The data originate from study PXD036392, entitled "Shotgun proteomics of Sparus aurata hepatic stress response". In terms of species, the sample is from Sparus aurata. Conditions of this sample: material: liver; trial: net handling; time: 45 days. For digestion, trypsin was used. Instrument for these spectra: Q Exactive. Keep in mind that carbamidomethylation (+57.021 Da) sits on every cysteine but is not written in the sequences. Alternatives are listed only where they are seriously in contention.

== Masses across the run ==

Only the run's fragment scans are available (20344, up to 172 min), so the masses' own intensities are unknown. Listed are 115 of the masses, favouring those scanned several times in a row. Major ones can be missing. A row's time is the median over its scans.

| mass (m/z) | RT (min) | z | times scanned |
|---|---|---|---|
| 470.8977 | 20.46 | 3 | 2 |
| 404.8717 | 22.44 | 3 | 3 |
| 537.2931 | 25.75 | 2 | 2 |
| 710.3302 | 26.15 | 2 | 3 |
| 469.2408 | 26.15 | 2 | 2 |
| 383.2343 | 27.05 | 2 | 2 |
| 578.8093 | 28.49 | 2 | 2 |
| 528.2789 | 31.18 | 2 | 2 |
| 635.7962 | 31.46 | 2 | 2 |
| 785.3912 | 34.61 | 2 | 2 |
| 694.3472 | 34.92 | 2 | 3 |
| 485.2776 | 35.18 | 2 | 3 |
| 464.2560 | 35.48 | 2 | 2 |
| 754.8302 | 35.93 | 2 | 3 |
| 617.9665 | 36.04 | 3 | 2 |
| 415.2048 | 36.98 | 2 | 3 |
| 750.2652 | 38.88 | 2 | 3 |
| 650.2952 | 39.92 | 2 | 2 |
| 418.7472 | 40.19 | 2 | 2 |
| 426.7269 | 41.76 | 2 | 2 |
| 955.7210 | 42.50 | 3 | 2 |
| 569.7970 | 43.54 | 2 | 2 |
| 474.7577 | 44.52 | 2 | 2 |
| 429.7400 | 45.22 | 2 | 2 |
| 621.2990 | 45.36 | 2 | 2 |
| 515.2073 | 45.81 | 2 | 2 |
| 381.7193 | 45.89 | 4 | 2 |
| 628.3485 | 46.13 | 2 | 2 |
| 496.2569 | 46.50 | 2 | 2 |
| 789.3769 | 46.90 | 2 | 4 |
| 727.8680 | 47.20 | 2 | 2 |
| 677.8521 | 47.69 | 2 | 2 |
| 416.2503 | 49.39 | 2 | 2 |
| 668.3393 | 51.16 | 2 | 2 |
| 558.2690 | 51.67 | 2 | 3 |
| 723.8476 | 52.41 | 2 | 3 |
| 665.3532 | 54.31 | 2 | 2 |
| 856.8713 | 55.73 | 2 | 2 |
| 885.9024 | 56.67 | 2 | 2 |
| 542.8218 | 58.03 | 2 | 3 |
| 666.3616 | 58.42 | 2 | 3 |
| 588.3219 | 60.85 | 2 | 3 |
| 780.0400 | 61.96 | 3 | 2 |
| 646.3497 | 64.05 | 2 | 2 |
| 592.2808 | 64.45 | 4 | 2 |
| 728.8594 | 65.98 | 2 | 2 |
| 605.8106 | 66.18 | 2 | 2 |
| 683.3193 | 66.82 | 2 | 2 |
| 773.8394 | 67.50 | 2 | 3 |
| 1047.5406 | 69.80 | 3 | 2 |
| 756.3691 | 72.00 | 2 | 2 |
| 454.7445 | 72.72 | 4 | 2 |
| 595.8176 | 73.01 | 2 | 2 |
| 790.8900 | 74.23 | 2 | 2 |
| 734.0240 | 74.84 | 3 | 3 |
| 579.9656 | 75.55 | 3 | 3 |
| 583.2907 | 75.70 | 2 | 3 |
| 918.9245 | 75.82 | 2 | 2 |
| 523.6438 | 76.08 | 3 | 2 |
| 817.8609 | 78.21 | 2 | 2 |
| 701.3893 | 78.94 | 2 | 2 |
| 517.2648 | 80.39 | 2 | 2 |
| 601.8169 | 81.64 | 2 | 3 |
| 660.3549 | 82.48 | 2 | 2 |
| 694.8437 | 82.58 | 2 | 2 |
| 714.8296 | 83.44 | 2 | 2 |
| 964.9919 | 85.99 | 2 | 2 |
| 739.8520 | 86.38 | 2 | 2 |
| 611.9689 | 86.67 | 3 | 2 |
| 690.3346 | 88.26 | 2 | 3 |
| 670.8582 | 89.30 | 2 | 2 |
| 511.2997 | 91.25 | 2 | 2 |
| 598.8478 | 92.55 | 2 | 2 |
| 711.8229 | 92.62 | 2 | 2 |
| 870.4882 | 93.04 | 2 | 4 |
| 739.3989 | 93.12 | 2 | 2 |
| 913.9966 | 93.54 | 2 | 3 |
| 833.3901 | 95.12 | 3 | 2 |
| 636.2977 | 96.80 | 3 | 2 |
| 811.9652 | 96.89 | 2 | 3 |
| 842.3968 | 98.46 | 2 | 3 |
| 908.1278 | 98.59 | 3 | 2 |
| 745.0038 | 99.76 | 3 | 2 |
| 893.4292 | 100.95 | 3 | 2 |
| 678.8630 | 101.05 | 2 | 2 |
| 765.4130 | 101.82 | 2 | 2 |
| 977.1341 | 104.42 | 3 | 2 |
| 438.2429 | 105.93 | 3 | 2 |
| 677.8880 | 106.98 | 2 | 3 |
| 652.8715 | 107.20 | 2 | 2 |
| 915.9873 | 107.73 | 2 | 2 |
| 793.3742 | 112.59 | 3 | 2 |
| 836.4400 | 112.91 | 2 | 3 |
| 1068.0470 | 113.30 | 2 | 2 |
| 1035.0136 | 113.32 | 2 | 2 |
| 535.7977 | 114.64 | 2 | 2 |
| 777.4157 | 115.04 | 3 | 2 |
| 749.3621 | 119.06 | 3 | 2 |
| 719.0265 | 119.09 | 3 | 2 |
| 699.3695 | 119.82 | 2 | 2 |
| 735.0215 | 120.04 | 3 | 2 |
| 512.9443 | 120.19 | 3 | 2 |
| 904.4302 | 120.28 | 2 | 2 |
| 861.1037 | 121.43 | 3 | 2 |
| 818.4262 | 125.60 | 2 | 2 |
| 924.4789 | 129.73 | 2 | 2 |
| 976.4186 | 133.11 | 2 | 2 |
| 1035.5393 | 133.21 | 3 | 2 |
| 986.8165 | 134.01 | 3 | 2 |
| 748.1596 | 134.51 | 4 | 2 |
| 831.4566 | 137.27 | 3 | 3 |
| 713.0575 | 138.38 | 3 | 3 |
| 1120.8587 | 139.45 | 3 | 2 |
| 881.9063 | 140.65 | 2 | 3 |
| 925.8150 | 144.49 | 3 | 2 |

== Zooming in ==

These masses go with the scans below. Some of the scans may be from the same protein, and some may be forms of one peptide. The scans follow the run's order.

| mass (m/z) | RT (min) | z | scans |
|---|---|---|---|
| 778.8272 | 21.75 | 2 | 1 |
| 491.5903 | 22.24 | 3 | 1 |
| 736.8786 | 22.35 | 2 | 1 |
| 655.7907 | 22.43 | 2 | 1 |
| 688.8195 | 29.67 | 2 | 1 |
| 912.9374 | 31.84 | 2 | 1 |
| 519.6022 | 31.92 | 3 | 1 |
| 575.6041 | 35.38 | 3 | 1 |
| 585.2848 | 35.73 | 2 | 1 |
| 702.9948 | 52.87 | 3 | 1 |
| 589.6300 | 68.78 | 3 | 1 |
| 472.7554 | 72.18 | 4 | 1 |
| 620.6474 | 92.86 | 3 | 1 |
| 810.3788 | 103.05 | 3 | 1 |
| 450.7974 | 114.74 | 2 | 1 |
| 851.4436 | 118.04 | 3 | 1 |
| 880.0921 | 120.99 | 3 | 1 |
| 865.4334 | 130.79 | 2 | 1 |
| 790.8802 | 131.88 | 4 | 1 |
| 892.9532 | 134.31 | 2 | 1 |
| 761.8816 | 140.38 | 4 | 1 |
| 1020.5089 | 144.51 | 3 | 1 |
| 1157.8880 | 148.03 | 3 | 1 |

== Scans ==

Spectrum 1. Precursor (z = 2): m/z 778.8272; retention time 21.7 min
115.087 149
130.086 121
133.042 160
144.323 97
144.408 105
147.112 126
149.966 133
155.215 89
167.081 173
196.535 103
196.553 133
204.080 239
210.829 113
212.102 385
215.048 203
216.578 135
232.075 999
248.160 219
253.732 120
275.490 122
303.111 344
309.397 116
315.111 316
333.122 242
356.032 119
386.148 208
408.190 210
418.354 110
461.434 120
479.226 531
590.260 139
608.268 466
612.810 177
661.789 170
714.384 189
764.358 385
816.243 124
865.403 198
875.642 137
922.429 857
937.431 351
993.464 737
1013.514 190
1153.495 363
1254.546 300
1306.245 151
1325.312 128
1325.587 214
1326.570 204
Identified fragments:
mz,ion
147.112,y1 +K
248.160,y2 +T
408.190,y3 +C
479.226,y4 +A
608.268,y5 +E
764.358,y7 +GV
865.403,y8 +T
922.429,y9 +G
993.464,y10 +A
1153.495,y11 +C
1254.546,y12 +T
1325.587,y13 +A
232.075,b2 +AC
303.111,b3 +A
130.086,y1-NH3
590.260,y5-H2O
386.148,b4-H2O
204.080,a2
315.111,internal-CAT-H2O
333.122,internal-CAT
133.042,imm. C(cam)
Candidates:
#1 ACATCAGTGVEACTK - confident

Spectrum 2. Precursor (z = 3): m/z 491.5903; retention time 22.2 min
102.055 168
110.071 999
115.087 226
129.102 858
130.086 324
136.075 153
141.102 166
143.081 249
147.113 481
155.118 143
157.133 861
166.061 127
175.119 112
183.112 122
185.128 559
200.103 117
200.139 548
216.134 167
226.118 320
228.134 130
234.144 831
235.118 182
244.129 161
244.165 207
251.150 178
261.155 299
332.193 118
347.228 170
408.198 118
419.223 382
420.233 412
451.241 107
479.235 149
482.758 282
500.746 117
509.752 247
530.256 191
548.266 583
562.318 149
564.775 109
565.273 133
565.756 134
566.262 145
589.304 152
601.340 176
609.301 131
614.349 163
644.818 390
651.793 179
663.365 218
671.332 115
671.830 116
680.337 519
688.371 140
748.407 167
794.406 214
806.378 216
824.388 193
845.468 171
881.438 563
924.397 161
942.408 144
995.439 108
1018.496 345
Identified fragments:
mz,ion
147.113,y1 +K
234.144,y2 +S
347.228,y3 +I
562.318,y6 +GSA
663.365,y7 +T
794.406,y8 +M
881.438,y9 +S
1018.496,y10 +H
509.752,y10++
609.301,y12++ +AQ
644.818,y13++ +A
680.337,y14++ +A
185.128,b2 +IA
129.102,y1-H2O
130.086,y1-NH3
216.134,y2-H2O
500.746,y10-H2O++
564.775,y11-H2O++
565.273,y11-NH3++
671.332,y14-H2O++
671.830,y14-NH3++
157.133,a2
115.087,internal-AA-CO
143.081,internal-AA
200.103,internal-AQ
408.198,internal-AAQH
110.071,imm. H
Candidates:
#1 IAAAQHSMTGSAISK - confident
Probable second peptide in the scan: NIIHGSDSVESANK, 3+, precursor 490.91. Ions: b2 228.134, y2 261.155, y3 332.193, y4 419.223, y5 548.266, b8 824.388

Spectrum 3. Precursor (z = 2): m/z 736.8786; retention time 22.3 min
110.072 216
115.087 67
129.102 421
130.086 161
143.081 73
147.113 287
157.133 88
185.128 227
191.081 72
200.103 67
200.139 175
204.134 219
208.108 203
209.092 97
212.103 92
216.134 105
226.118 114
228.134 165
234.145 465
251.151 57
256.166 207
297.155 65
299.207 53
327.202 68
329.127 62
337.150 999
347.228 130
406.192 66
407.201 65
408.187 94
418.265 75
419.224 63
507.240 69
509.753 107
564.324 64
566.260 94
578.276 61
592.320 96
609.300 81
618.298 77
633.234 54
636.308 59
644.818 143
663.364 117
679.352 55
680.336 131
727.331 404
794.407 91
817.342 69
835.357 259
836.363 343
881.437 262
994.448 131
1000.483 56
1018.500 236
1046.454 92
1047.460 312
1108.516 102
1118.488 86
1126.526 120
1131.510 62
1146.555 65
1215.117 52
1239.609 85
The same neutral mass as scan 2, in a different charge state and at about the same time. Shared peaks include that scan's y7, y8, y9, y10, y10++, y12++, y13++ and y14++.
Identified fragments:
mz,ion
147.113,y1 +K
234.145,y2 +S
347.228,y3 +I
418.265,y4 +A
663.364,y7 +TGS
794.407,y8 +M
881.437,y9 +S
1018.500,y10 +H
509.753,y10++
1146.555,y11 +Q
609.300,y12++ +A
644.818,y13++ +A
680.336,y14++ +A
185.128,b2 +IA
256.166,b3 +A
327.202,b4 +A
592.320,b6 +QH
679.352,b7 +S
1126.526,b12
1239.609,b13 +I
129.102,y1-H2O
130.086,y1-NH3
216.134,y2-H2O
1000.483,y10-H2O
636.308,y13-NH3++
1108.516,b12-H2O
157.133,a2
299.207,a4
564.324,a6
115.087,internal-AA-CO
143.081,internal-AA
200.103,internal-AQ
110.072,imm. H
Candidates:
#1 IAAAQHSMTGSAISK - confident
Probable second peptide in the scan: QPQAPNPCATSDGK, 2+, precursor 735.84. Ions: y2 204.134, b2 226.118, y4 406.192, y5 507.240, y6 578.276, y8 835.357, y10 1046.454

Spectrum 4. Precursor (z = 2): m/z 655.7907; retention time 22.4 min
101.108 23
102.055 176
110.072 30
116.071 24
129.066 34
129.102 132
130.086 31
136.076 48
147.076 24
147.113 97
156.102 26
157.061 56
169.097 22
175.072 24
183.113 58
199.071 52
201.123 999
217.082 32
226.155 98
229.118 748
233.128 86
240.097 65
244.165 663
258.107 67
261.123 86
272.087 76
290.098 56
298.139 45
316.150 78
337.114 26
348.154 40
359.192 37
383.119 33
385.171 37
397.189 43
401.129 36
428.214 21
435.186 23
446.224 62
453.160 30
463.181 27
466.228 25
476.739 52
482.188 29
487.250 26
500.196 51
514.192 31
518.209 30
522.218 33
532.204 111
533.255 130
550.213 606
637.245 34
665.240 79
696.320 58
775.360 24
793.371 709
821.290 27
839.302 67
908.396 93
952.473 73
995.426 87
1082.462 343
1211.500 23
Identified fragments:
mz,ion
147.113,y1 +K
244.165,y2 +P
359.192,y3 +D
446.224,y4 +S
533.255,y5 +S
696.320,y6 +Y
793.371,y7 +P
397.189,y7++
908.396,y8 +D
995.426,y9 +S
1082.462,y10 +S
1211.500,y11 +E
229.118,b2 +VE
316.150,b3 +S
518.209,b5 +SD
129.102,y1-H2O
130.086,y1-NH3
226.155,y2-H2O
428.214,y4-H2O
775.360,y7-H2O
298.139,b3-H2O
385.171,b4-H2O
500.196,b5-H2O
201.123,a2
147.076,internal-SS-CO
157.061,internal-SS-H2O
175.072,internal-SS
199.071,internal-ES-H2O
217.082,internal-ES
233.128,internal-PY-CO
261.123,internal-PY
272.087,internal-SSD-H2O
290.098,internal-SSD
348.154,internal-PYS
435.186,internal-PYSS
453.160,internal-YSSD
463.181,internal-SDPY
550.213,internal-PYSSD
101.108,imm. K
102.055,imm. E
136.076,imm. Y
Candidates:
#1 VESSDPYSSDPK - confident

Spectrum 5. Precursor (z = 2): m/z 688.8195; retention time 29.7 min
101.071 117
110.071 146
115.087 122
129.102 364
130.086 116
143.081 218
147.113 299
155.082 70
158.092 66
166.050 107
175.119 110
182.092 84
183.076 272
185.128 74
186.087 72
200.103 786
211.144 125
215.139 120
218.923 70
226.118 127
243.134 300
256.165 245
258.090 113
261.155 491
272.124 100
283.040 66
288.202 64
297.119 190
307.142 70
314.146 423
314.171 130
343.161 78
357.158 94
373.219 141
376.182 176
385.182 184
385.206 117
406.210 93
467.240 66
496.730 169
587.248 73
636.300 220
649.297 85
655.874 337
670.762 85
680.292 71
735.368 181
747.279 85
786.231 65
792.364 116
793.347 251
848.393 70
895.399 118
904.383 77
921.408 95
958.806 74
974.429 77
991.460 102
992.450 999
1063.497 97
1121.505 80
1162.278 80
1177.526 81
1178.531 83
Identified fragments:
mz,ion
147.113,y1 +K
406.210,y3 +CV
636.300,y5 +TE
735.368,y6 +V
895.399,y7 +C
992.450,y8 +P
496.730,y8++
1063.497,y9 +A
1177.526,y10 +N
200.103,b2 +AQ
314.146,b3 +N
385.182,b4 +A
129.102,y1-H2O
130.086,y1-NH3
182.092,b2-H2O
183.076,b2-NH3
297.119,b3-NH3
158.092,internal-NA-CO
186.087,internal-NA
258.090,internal-PC
357.158,internal-PCV
587.248,internal-PCVTE
747.279,internal-PCVTEC
101.071,imm. Q
1178.531,y10 M+1
Candidates:
#1 AQNAPCVTECVK - confident

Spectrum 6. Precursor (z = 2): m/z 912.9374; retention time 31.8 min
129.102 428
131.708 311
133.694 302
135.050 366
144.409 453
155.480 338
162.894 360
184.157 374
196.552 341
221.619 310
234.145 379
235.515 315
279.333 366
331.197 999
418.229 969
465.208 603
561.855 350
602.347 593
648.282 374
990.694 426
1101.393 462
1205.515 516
Identified fragments:
mz,ion
234.145,y2 +SK
129.102,y1-H2O
Candidates:
#1 KPFLDANSTEFDPESK - possible

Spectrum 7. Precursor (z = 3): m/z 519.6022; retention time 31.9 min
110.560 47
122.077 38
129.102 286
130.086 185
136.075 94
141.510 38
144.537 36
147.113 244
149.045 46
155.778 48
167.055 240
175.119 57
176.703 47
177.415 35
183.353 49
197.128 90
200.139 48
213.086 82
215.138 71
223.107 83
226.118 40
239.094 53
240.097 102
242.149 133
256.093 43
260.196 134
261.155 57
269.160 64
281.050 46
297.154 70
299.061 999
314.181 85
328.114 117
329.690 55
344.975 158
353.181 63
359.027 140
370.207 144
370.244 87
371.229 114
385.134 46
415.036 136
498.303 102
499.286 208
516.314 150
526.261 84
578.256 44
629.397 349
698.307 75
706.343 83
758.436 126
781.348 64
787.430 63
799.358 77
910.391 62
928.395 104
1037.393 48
Identified fragments:
mz,ion
147.113,y1 +K
260.196,y2 +L
516.314,y4 +QQ
629.397,y5 +L
758.436,y6 +E
200.139,b2 +KA
314.181,b3 +N
526.261,b5 +PD
698.307,b7 +DG
799.358,b8 +T
928.395,b9 +E
129.102,y1-H2O
130.086,y1-NH3
370.244,y3-H2O
371.229,y3-NH3
498.303,y4-H2O
499.286,y4-NH3
706.343,y13-NH3++
297.154,b3-NH3
781.348,b8-H2O
910.391,b9-H2O
328.114,internal-PDD
370.207,internal-LQQ
385.134,internal-PDDG
Candidates:
#1 KANPDDGTELQQLK - confident

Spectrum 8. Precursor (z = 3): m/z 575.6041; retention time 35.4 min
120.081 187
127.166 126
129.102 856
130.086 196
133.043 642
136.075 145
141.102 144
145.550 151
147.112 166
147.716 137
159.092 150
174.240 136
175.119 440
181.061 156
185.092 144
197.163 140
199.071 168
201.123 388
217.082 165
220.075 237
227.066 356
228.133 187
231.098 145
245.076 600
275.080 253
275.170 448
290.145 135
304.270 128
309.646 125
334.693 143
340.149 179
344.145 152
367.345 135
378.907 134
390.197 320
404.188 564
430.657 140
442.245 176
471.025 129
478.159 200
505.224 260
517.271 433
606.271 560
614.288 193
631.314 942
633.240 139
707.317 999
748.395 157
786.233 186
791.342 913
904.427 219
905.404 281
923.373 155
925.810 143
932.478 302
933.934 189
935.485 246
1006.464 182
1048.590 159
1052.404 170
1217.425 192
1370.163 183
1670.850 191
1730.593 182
Identified fragments:
mz,ion
147.112,y1 +K
275.170,y3 +AG
390.197,y4 +D
505.224,y5 +D
606.271,y6 +T
707.317,y7 +T
1006.464,y10 +DAI
478.159,b4
905.404,b8
129.102,y1-H2O
130.086,y1-NH3
133.043,a1
220.075,a2
Candidates:
#1 CSETKLDAITTDDAGK - confident
Probable second peptide in the scan: EDLCNLNDR, 2+, precursor 574.75. Ions: y1 175.119, b2 245.076, y2 290.145, y3 404.188, y4 517.271, y5 631.314, y6 791.342, y7 904.427

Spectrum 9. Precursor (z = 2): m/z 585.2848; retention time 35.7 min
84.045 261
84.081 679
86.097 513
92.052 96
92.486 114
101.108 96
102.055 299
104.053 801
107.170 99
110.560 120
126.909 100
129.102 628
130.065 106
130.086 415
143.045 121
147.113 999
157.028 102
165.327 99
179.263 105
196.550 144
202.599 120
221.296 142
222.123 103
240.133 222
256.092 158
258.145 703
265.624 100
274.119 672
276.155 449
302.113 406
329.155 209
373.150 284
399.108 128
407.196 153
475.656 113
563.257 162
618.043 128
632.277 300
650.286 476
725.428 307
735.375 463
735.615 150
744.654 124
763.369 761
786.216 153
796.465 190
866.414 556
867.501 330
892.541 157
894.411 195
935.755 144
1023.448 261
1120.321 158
Identified fragments:
mz,ion
147.113,y1 +K
276.155,y2 +E
407.196,y3 +M
329.155,b3 +RGD
563.257,b5 +YA
650.286,b6 +S
763.369,b7 +L
894.411,b8 +M
1023.448,b9 +E
129.102,y1-H2O
130.086,y1-NH3
258.145,y2-H2O
632.277,b6-H2O
735.375,a7
866.414,a8
84.045,imm. E-H2O
84.081,imm. K-NH3
86.097,imm. L/I
101.108,imm. K
102.055,imm. E
104.053,imm. M
Candidates:
#1 RGDYASLMEK - confident
Probable second peptide in the scan: DWAAPRPVEK, 2+, precursor 584.81. Ions: b2 302.113, b3 373.150, y6 725.428, y7 796.465, y8 867.501

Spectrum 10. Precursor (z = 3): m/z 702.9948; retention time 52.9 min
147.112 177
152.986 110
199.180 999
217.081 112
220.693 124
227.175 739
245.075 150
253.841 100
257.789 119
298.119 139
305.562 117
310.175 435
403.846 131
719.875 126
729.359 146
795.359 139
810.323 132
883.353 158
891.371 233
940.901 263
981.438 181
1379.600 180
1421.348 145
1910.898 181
Identified fragments:
mz,ion
147.112,y1 +K
310.175,y2 +Y
795.359,y6
981.438,y7 +W
1379.600,y11
891.371,y15++
940.901,y16++ +V
227.175,b2 +II
199.180,a2
217.081,internal-ES
245.075,internal-DE
Candidates:
#1 IIVSADESSSHWQQNDYK - probable

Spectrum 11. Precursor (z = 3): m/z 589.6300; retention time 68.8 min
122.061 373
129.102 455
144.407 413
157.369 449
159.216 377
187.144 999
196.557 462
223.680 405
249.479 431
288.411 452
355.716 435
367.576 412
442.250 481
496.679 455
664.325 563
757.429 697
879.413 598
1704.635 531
Identified fragments:
mz,ion
664.325,y6
879.413,y9 +GGT
757.429,b7
Candidates:
#1 KPVIGFDMGGTSTDVSR - possible

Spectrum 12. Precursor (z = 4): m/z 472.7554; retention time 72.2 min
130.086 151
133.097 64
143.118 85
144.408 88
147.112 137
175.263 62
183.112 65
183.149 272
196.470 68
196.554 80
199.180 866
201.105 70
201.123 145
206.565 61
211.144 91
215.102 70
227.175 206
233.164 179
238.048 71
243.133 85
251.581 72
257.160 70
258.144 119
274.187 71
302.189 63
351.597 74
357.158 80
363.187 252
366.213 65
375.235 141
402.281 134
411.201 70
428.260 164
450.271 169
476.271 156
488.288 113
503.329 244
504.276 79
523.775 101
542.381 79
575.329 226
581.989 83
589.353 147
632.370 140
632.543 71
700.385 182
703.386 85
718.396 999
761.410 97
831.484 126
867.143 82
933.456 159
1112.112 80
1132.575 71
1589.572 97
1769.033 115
Identified fragments:
mz,ion
147.112,y1 +K
402.281,y3 +VR
503.329,y4 +T
632.370,y5 +E
761.410,y6 +E
933.456,y8 +GD
523.775,y9++ +L
211.144,b2 +PL
130.086,y1-NH3
183.149,a2
Candidates:
#1 PLKPMQFLGDEETVRK - confident

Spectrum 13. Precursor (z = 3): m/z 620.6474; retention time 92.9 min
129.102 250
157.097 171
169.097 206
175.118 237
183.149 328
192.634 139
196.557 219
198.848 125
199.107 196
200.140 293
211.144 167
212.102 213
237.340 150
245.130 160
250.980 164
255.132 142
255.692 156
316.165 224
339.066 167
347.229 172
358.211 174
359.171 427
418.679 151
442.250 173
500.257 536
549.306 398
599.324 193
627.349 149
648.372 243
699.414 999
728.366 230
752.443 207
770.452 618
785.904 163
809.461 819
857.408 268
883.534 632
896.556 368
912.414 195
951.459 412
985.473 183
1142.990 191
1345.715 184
Identified fragments:
mz,ion
175.118,y1 +R
500.257,y4 +TSH
599.324,y5 +V
728.366,y6 +E
857.408,y7 +E
985.473,y8 +Q
199.107,b2 +TP
627.349,b6
Candidates:
#1 TPAFPIFTQEEVTSHR - confident

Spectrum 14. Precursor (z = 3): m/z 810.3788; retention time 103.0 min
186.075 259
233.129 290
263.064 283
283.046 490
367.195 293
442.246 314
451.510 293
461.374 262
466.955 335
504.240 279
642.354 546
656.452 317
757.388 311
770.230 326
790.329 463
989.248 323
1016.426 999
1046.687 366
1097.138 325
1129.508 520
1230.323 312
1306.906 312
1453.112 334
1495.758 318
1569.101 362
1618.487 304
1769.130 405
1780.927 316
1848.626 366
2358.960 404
Identified fragments:
mz,ion
642.354,y6
757.388,y7 +D
790.329,b7
1016.426,b9 +PE
1129.508,b10 +I
Candidates:
#1 TRPGCSMPEIWDIEDPQNVGK - probable

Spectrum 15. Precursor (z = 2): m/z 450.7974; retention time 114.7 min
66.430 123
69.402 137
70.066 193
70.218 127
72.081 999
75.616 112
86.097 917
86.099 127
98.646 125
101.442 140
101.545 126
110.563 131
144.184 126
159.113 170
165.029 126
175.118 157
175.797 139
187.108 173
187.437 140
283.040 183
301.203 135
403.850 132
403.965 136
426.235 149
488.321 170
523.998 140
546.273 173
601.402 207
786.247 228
Identified fragments:
mz,ion
175.118,y1 +R
488.321,y4 +SLI
601.402,y5 +L
301.203,y5++
187.108,b2 +VS
159.113,a2
72.081,imm. V
86.097,imm. L/I
Candidates:
#1 VSILSLIR - probable

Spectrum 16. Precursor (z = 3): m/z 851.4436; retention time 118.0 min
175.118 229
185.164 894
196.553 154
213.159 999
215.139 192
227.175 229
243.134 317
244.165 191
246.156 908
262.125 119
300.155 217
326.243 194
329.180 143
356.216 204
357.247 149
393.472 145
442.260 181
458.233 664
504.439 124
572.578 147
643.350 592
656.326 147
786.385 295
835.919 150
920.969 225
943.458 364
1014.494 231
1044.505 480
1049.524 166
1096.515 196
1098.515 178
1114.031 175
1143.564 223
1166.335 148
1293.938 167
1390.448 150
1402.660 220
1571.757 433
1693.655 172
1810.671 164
Identified fragments:
mz,ion
175.118,y1 +R
246.156,y2 +A
458.233,y4 +PD
643.350,y6 +GK
943.458,y9 +GQD
1044.505,y10 +T
1143.564,y11 +V
1571.757,y15
786.385,y15++
835.919,y16++ +V
920.969,y18++ +GL
1049.524,y21++ +AGE
213.159,b2 +VL
326.243,b3 +L
185.164,a2
215.139,internal-LE-CO
227.175,internal-LL
243.134,internal-LE
300.155,internal-EGL
356.216,internal-LLE
Candidates:
#1 VLLEAGEGLVGLEEVTGQDGKPDAR - confident

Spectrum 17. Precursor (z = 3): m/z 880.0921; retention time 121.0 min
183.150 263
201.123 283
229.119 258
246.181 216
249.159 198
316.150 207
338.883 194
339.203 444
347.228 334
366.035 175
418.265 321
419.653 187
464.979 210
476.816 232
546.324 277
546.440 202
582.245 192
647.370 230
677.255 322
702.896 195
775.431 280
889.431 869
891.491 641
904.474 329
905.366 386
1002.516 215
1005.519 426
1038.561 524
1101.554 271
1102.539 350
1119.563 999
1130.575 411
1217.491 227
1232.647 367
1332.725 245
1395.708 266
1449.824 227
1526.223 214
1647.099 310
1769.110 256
Identified fragments:
mz,ion
246.181,y2 +VK
347.228,y3 +T
418.265,y4 +A
546.324,y5 +Q
647.370,y6 +T
775.431,y7 +Q
904.474,y8 +E
1005.519,y9 +T
1119.563,y10 +N
1232.647,y11 +L
1395.708,y12 +Y
229.119,b2 +VE
316.150,b3 +S
677.255,b6 +NCS
905.366,b8 +LD
1101.554,y10-H2O
1102.539,y10-NH3
201.123,a2
339.203,internal-PLQ
Candidates:
#1 VESNCSLDPLQYLNTEQTQATVK - confident

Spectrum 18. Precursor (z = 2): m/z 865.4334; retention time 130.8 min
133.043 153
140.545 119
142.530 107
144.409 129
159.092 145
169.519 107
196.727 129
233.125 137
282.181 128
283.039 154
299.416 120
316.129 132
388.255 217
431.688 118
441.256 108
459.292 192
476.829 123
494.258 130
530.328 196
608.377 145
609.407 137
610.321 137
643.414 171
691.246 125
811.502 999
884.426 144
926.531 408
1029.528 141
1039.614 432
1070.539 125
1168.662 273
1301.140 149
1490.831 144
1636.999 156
Identified fragments:
mz,ion
388.255,y4
459.292,y5 +A
530.328,y6 +A
643.414,y7 +L
811.502,y9 +PA
926.531,y10 +D
1039.614,y11 +L
1168.662,y12 +E
691.246,b6
282.181,internal-PAL
316.129,internal-WE
133.043,imm. C(cam)
159.092,imm. W
Candidates:
#1 ASGCWELDPALAAALGK - confident

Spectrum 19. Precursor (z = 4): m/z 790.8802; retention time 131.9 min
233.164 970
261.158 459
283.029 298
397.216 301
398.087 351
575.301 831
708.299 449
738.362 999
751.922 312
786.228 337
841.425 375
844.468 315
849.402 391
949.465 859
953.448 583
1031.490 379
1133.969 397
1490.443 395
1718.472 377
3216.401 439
Identified fragments:
mz,ion
575.301,y5
738.362,y6 +Y
953.448,y8 +SQ
261.158,b2 +IF
841.425,b15++
949.465,b17++ +SE
849.402,y7-NH3
233.164,a2
Candidates:
#1 IFVGGLKDDIEEDHLSEYFSQYGEIEK - possible

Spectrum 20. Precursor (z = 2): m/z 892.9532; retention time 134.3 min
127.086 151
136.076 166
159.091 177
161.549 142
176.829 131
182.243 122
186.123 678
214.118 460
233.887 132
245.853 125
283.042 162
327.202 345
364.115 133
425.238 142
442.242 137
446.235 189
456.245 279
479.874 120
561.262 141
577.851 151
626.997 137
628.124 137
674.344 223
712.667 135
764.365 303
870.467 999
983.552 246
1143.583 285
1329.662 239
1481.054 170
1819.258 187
Identified fragments:
mz,ion
446.235,y4
561.262,y5 +D
674.344,y6 +I
870.467,y8 +PV
983.552,y9 +L
1143.583,y10 +C
1329.662,y11 +W
214.118,b2 +NV
327.202,b3 +L
456.245,b4 +E
186.123,a2
425.238,internal-PVID
159.091,imm. W
Candidates:
#1 NVLEWCLPVIDANNK - confident

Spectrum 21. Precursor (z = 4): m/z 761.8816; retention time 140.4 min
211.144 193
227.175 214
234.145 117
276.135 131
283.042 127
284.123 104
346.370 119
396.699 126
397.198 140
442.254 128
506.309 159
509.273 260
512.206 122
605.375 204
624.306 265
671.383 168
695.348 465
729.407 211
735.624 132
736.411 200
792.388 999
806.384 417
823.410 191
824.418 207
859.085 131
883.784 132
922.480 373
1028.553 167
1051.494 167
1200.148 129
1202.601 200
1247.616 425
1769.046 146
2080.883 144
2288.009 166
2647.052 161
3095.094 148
Identified fragments:
mz,ion
234.145,y2 +SK
509.273,y4 +FQ
624.306,y5 +D
792.388,y7 +PA
396.699,y7++
1202.601,y11
227.175,b2 +LL
284.123,internal-PAD
Candidates:
#1 LLPLEETYLFHDFHSPALEPADFQSK - probable

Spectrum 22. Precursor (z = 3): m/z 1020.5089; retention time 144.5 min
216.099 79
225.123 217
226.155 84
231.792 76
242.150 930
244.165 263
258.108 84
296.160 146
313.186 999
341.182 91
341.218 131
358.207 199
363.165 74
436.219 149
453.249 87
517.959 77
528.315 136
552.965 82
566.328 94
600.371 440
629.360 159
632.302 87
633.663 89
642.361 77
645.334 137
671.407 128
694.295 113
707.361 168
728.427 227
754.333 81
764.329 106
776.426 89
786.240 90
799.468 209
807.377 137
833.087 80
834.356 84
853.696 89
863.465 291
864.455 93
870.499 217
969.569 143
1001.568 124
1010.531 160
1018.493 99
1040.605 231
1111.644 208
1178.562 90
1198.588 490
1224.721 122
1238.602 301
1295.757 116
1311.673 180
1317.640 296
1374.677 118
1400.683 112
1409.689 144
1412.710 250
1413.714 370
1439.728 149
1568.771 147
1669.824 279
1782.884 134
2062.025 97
Identified fragments:
mz,ion
244.165,y2 +PK
358.207,y3 +N
528.315,y5 +GL
629.360,y6 +T
776.426,y7 +F
863.465,y8 +S
1010.531,y9 +F
1198.588,y11 +GM
1311.673,y12 +I
1439.728,y13 +Q
1568.771,y14 +E
1669.824,y15 +T
1782.884,y16 +I
1238.602,y22++
1317.640,y24++ +GT
1409.689,y26++ +AL
242.150,b2 +LQ
313.186,b3 +A
226.155,y2-H2O
341.182,y3-NH3
1400.683,y26-H2O++
225.123,b2-NH3
296.160,b3-NH3
566.328,b6-H2O
258.108,internal-EQ
694.295,internal-PGTWDH
Candidates:
#1 LQALGTPGTWDHITEQIGMFSFTGLNPK - probable

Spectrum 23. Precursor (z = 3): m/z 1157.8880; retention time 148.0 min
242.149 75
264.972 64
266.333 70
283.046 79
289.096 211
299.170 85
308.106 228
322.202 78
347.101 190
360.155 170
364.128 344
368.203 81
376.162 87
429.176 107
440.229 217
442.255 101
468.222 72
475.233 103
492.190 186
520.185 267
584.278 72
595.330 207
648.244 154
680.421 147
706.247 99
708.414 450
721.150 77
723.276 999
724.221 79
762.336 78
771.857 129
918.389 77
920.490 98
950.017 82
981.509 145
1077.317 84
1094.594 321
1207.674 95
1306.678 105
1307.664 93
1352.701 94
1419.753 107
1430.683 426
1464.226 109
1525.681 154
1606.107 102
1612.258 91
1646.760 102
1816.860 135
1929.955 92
Identified fragments:
mz,ion
364.128,y3 +CQG
723.276,y6 +PDF
1430.683,y12
1646.760,y14 +TD
1816.860,y16 +GI
1929.955,y17 +I
242.149,b2 +QL
299.170,b3 +G
347.101,y3-NH3
706.247,y6-NH3
468.222,b4-NH3
1525.681,b13-NH3
360.155,internal-PDF
368.203,internal-PNR
376.162,internal-FNN
475.233,internal-FNNV
492.190,internal-GWTM(ox)
520.185,internal-PDFC
595.330,internal-PNRLN
648.244,internal-PDFCQ
708.414,internal-PNRLNL
Candidates:
#1 QLGWTM(ox)TSFFNNVIGITDPNRLNLPDFCQG - probable

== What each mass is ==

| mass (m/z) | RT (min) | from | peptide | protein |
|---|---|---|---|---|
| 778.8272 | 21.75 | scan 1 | ACATCAGTGVEACTK | PCSK5 |
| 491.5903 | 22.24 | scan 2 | IAAAQHSMTGSAISK | si:ch211-200p22.4 |
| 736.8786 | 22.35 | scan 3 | IAAAQHSMTGSAISK | si:ch211-200p22.4 |
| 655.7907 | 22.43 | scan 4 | VESSDPYSSDPK | SUOX |
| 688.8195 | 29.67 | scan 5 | AQNAPCVTECVK | a variant or close relative of VIT domain-containing protein (A0A671W195) |
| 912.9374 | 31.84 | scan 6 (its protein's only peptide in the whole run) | KPFLDANSTEFDPESK (uncertain) | CTPS1, if the peptide is right (rests on one peptide) |
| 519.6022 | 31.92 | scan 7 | KANPDDGTELQQLK | SLC2A2 |
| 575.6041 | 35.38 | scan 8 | CSETKLDAITTDDAGK | hpxb |
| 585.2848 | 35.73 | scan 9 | RGDYASLMEK | DPP3 |
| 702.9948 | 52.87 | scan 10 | IIVSADESSSHWQQNDYK | SUOX |
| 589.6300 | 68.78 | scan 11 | KPVIGFDMGGTSTDVSR (uncertain) | OPLAH, if the peptide is right |
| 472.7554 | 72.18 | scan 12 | PLKPMQFLGDEETVRK | Phosphoglycerate mutase (A0A671YQM0) |
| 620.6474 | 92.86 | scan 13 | TPAFPIFTQEEVTSHR | SUOX |
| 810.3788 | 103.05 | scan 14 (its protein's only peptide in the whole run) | TRPGCSMPEIWDIEDPQNVGK | DPY19L1 (rests on one peptide) |
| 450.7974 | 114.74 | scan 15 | VSILSLIR | SLC2A2 |
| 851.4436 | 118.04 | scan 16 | VLLEAGEGLVGLEEVTGQDGKPDAR | DPP3 |
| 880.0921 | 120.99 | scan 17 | VESNCSLDPLQYLNTEQTQATVK | VIT domain-containing protein (A0A671W195) |
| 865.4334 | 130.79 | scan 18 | ASGCWELDPALAAALGK | VIT domain-containing protein (A0A671W195) |
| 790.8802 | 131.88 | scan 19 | IFVGGLKDDIEEDHLSEYFSQYGEIEK (uncertain) | HNRNPA0, if the peptide is right |
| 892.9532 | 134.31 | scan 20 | NVLEWCLPVIDANNK | ARCN1 |
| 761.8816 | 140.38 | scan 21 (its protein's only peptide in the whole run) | LLPLEETYLFHDFHSPALEPADFQSK | ehd4 (rests on one peptide) |
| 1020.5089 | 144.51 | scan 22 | LQALGTPGTWDHITEQIGMFSFTGLNPK | GOT1 |
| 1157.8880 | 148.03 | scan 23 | QLGWTM(ox)TSFFNNVIGITDPNRLNLPDFCQG | Ependymin-2-like (A0A671U347) |

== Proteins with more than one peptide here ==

- Scans 4, 10 and 13: 3 peptides of Sulfite oxidase, mitochondrial (SUOX, A0A671Y9Y1). These scans cover residues 90-105, 181-192 and 397-414 of its 573 residues.
- Scans 5, 17 and 18: 3 peptides of VIT domain-containing protein (LOC115566878, A0A671W195) or of its close relatives.
- Scans 7 and 15: 2 peptides of Solute carrier family 2 member 2 (SLC2A2, A0A671YTL9). These scans cover residues 292-299 and 508-521 of its 526 residues.
- Scans 9 and 16: 2 peptides of Dipeptidyl peptidase 3 (DPP3, A0A671VIP8). These scans cover residues 247-256 and 579-603 of its 728 residues.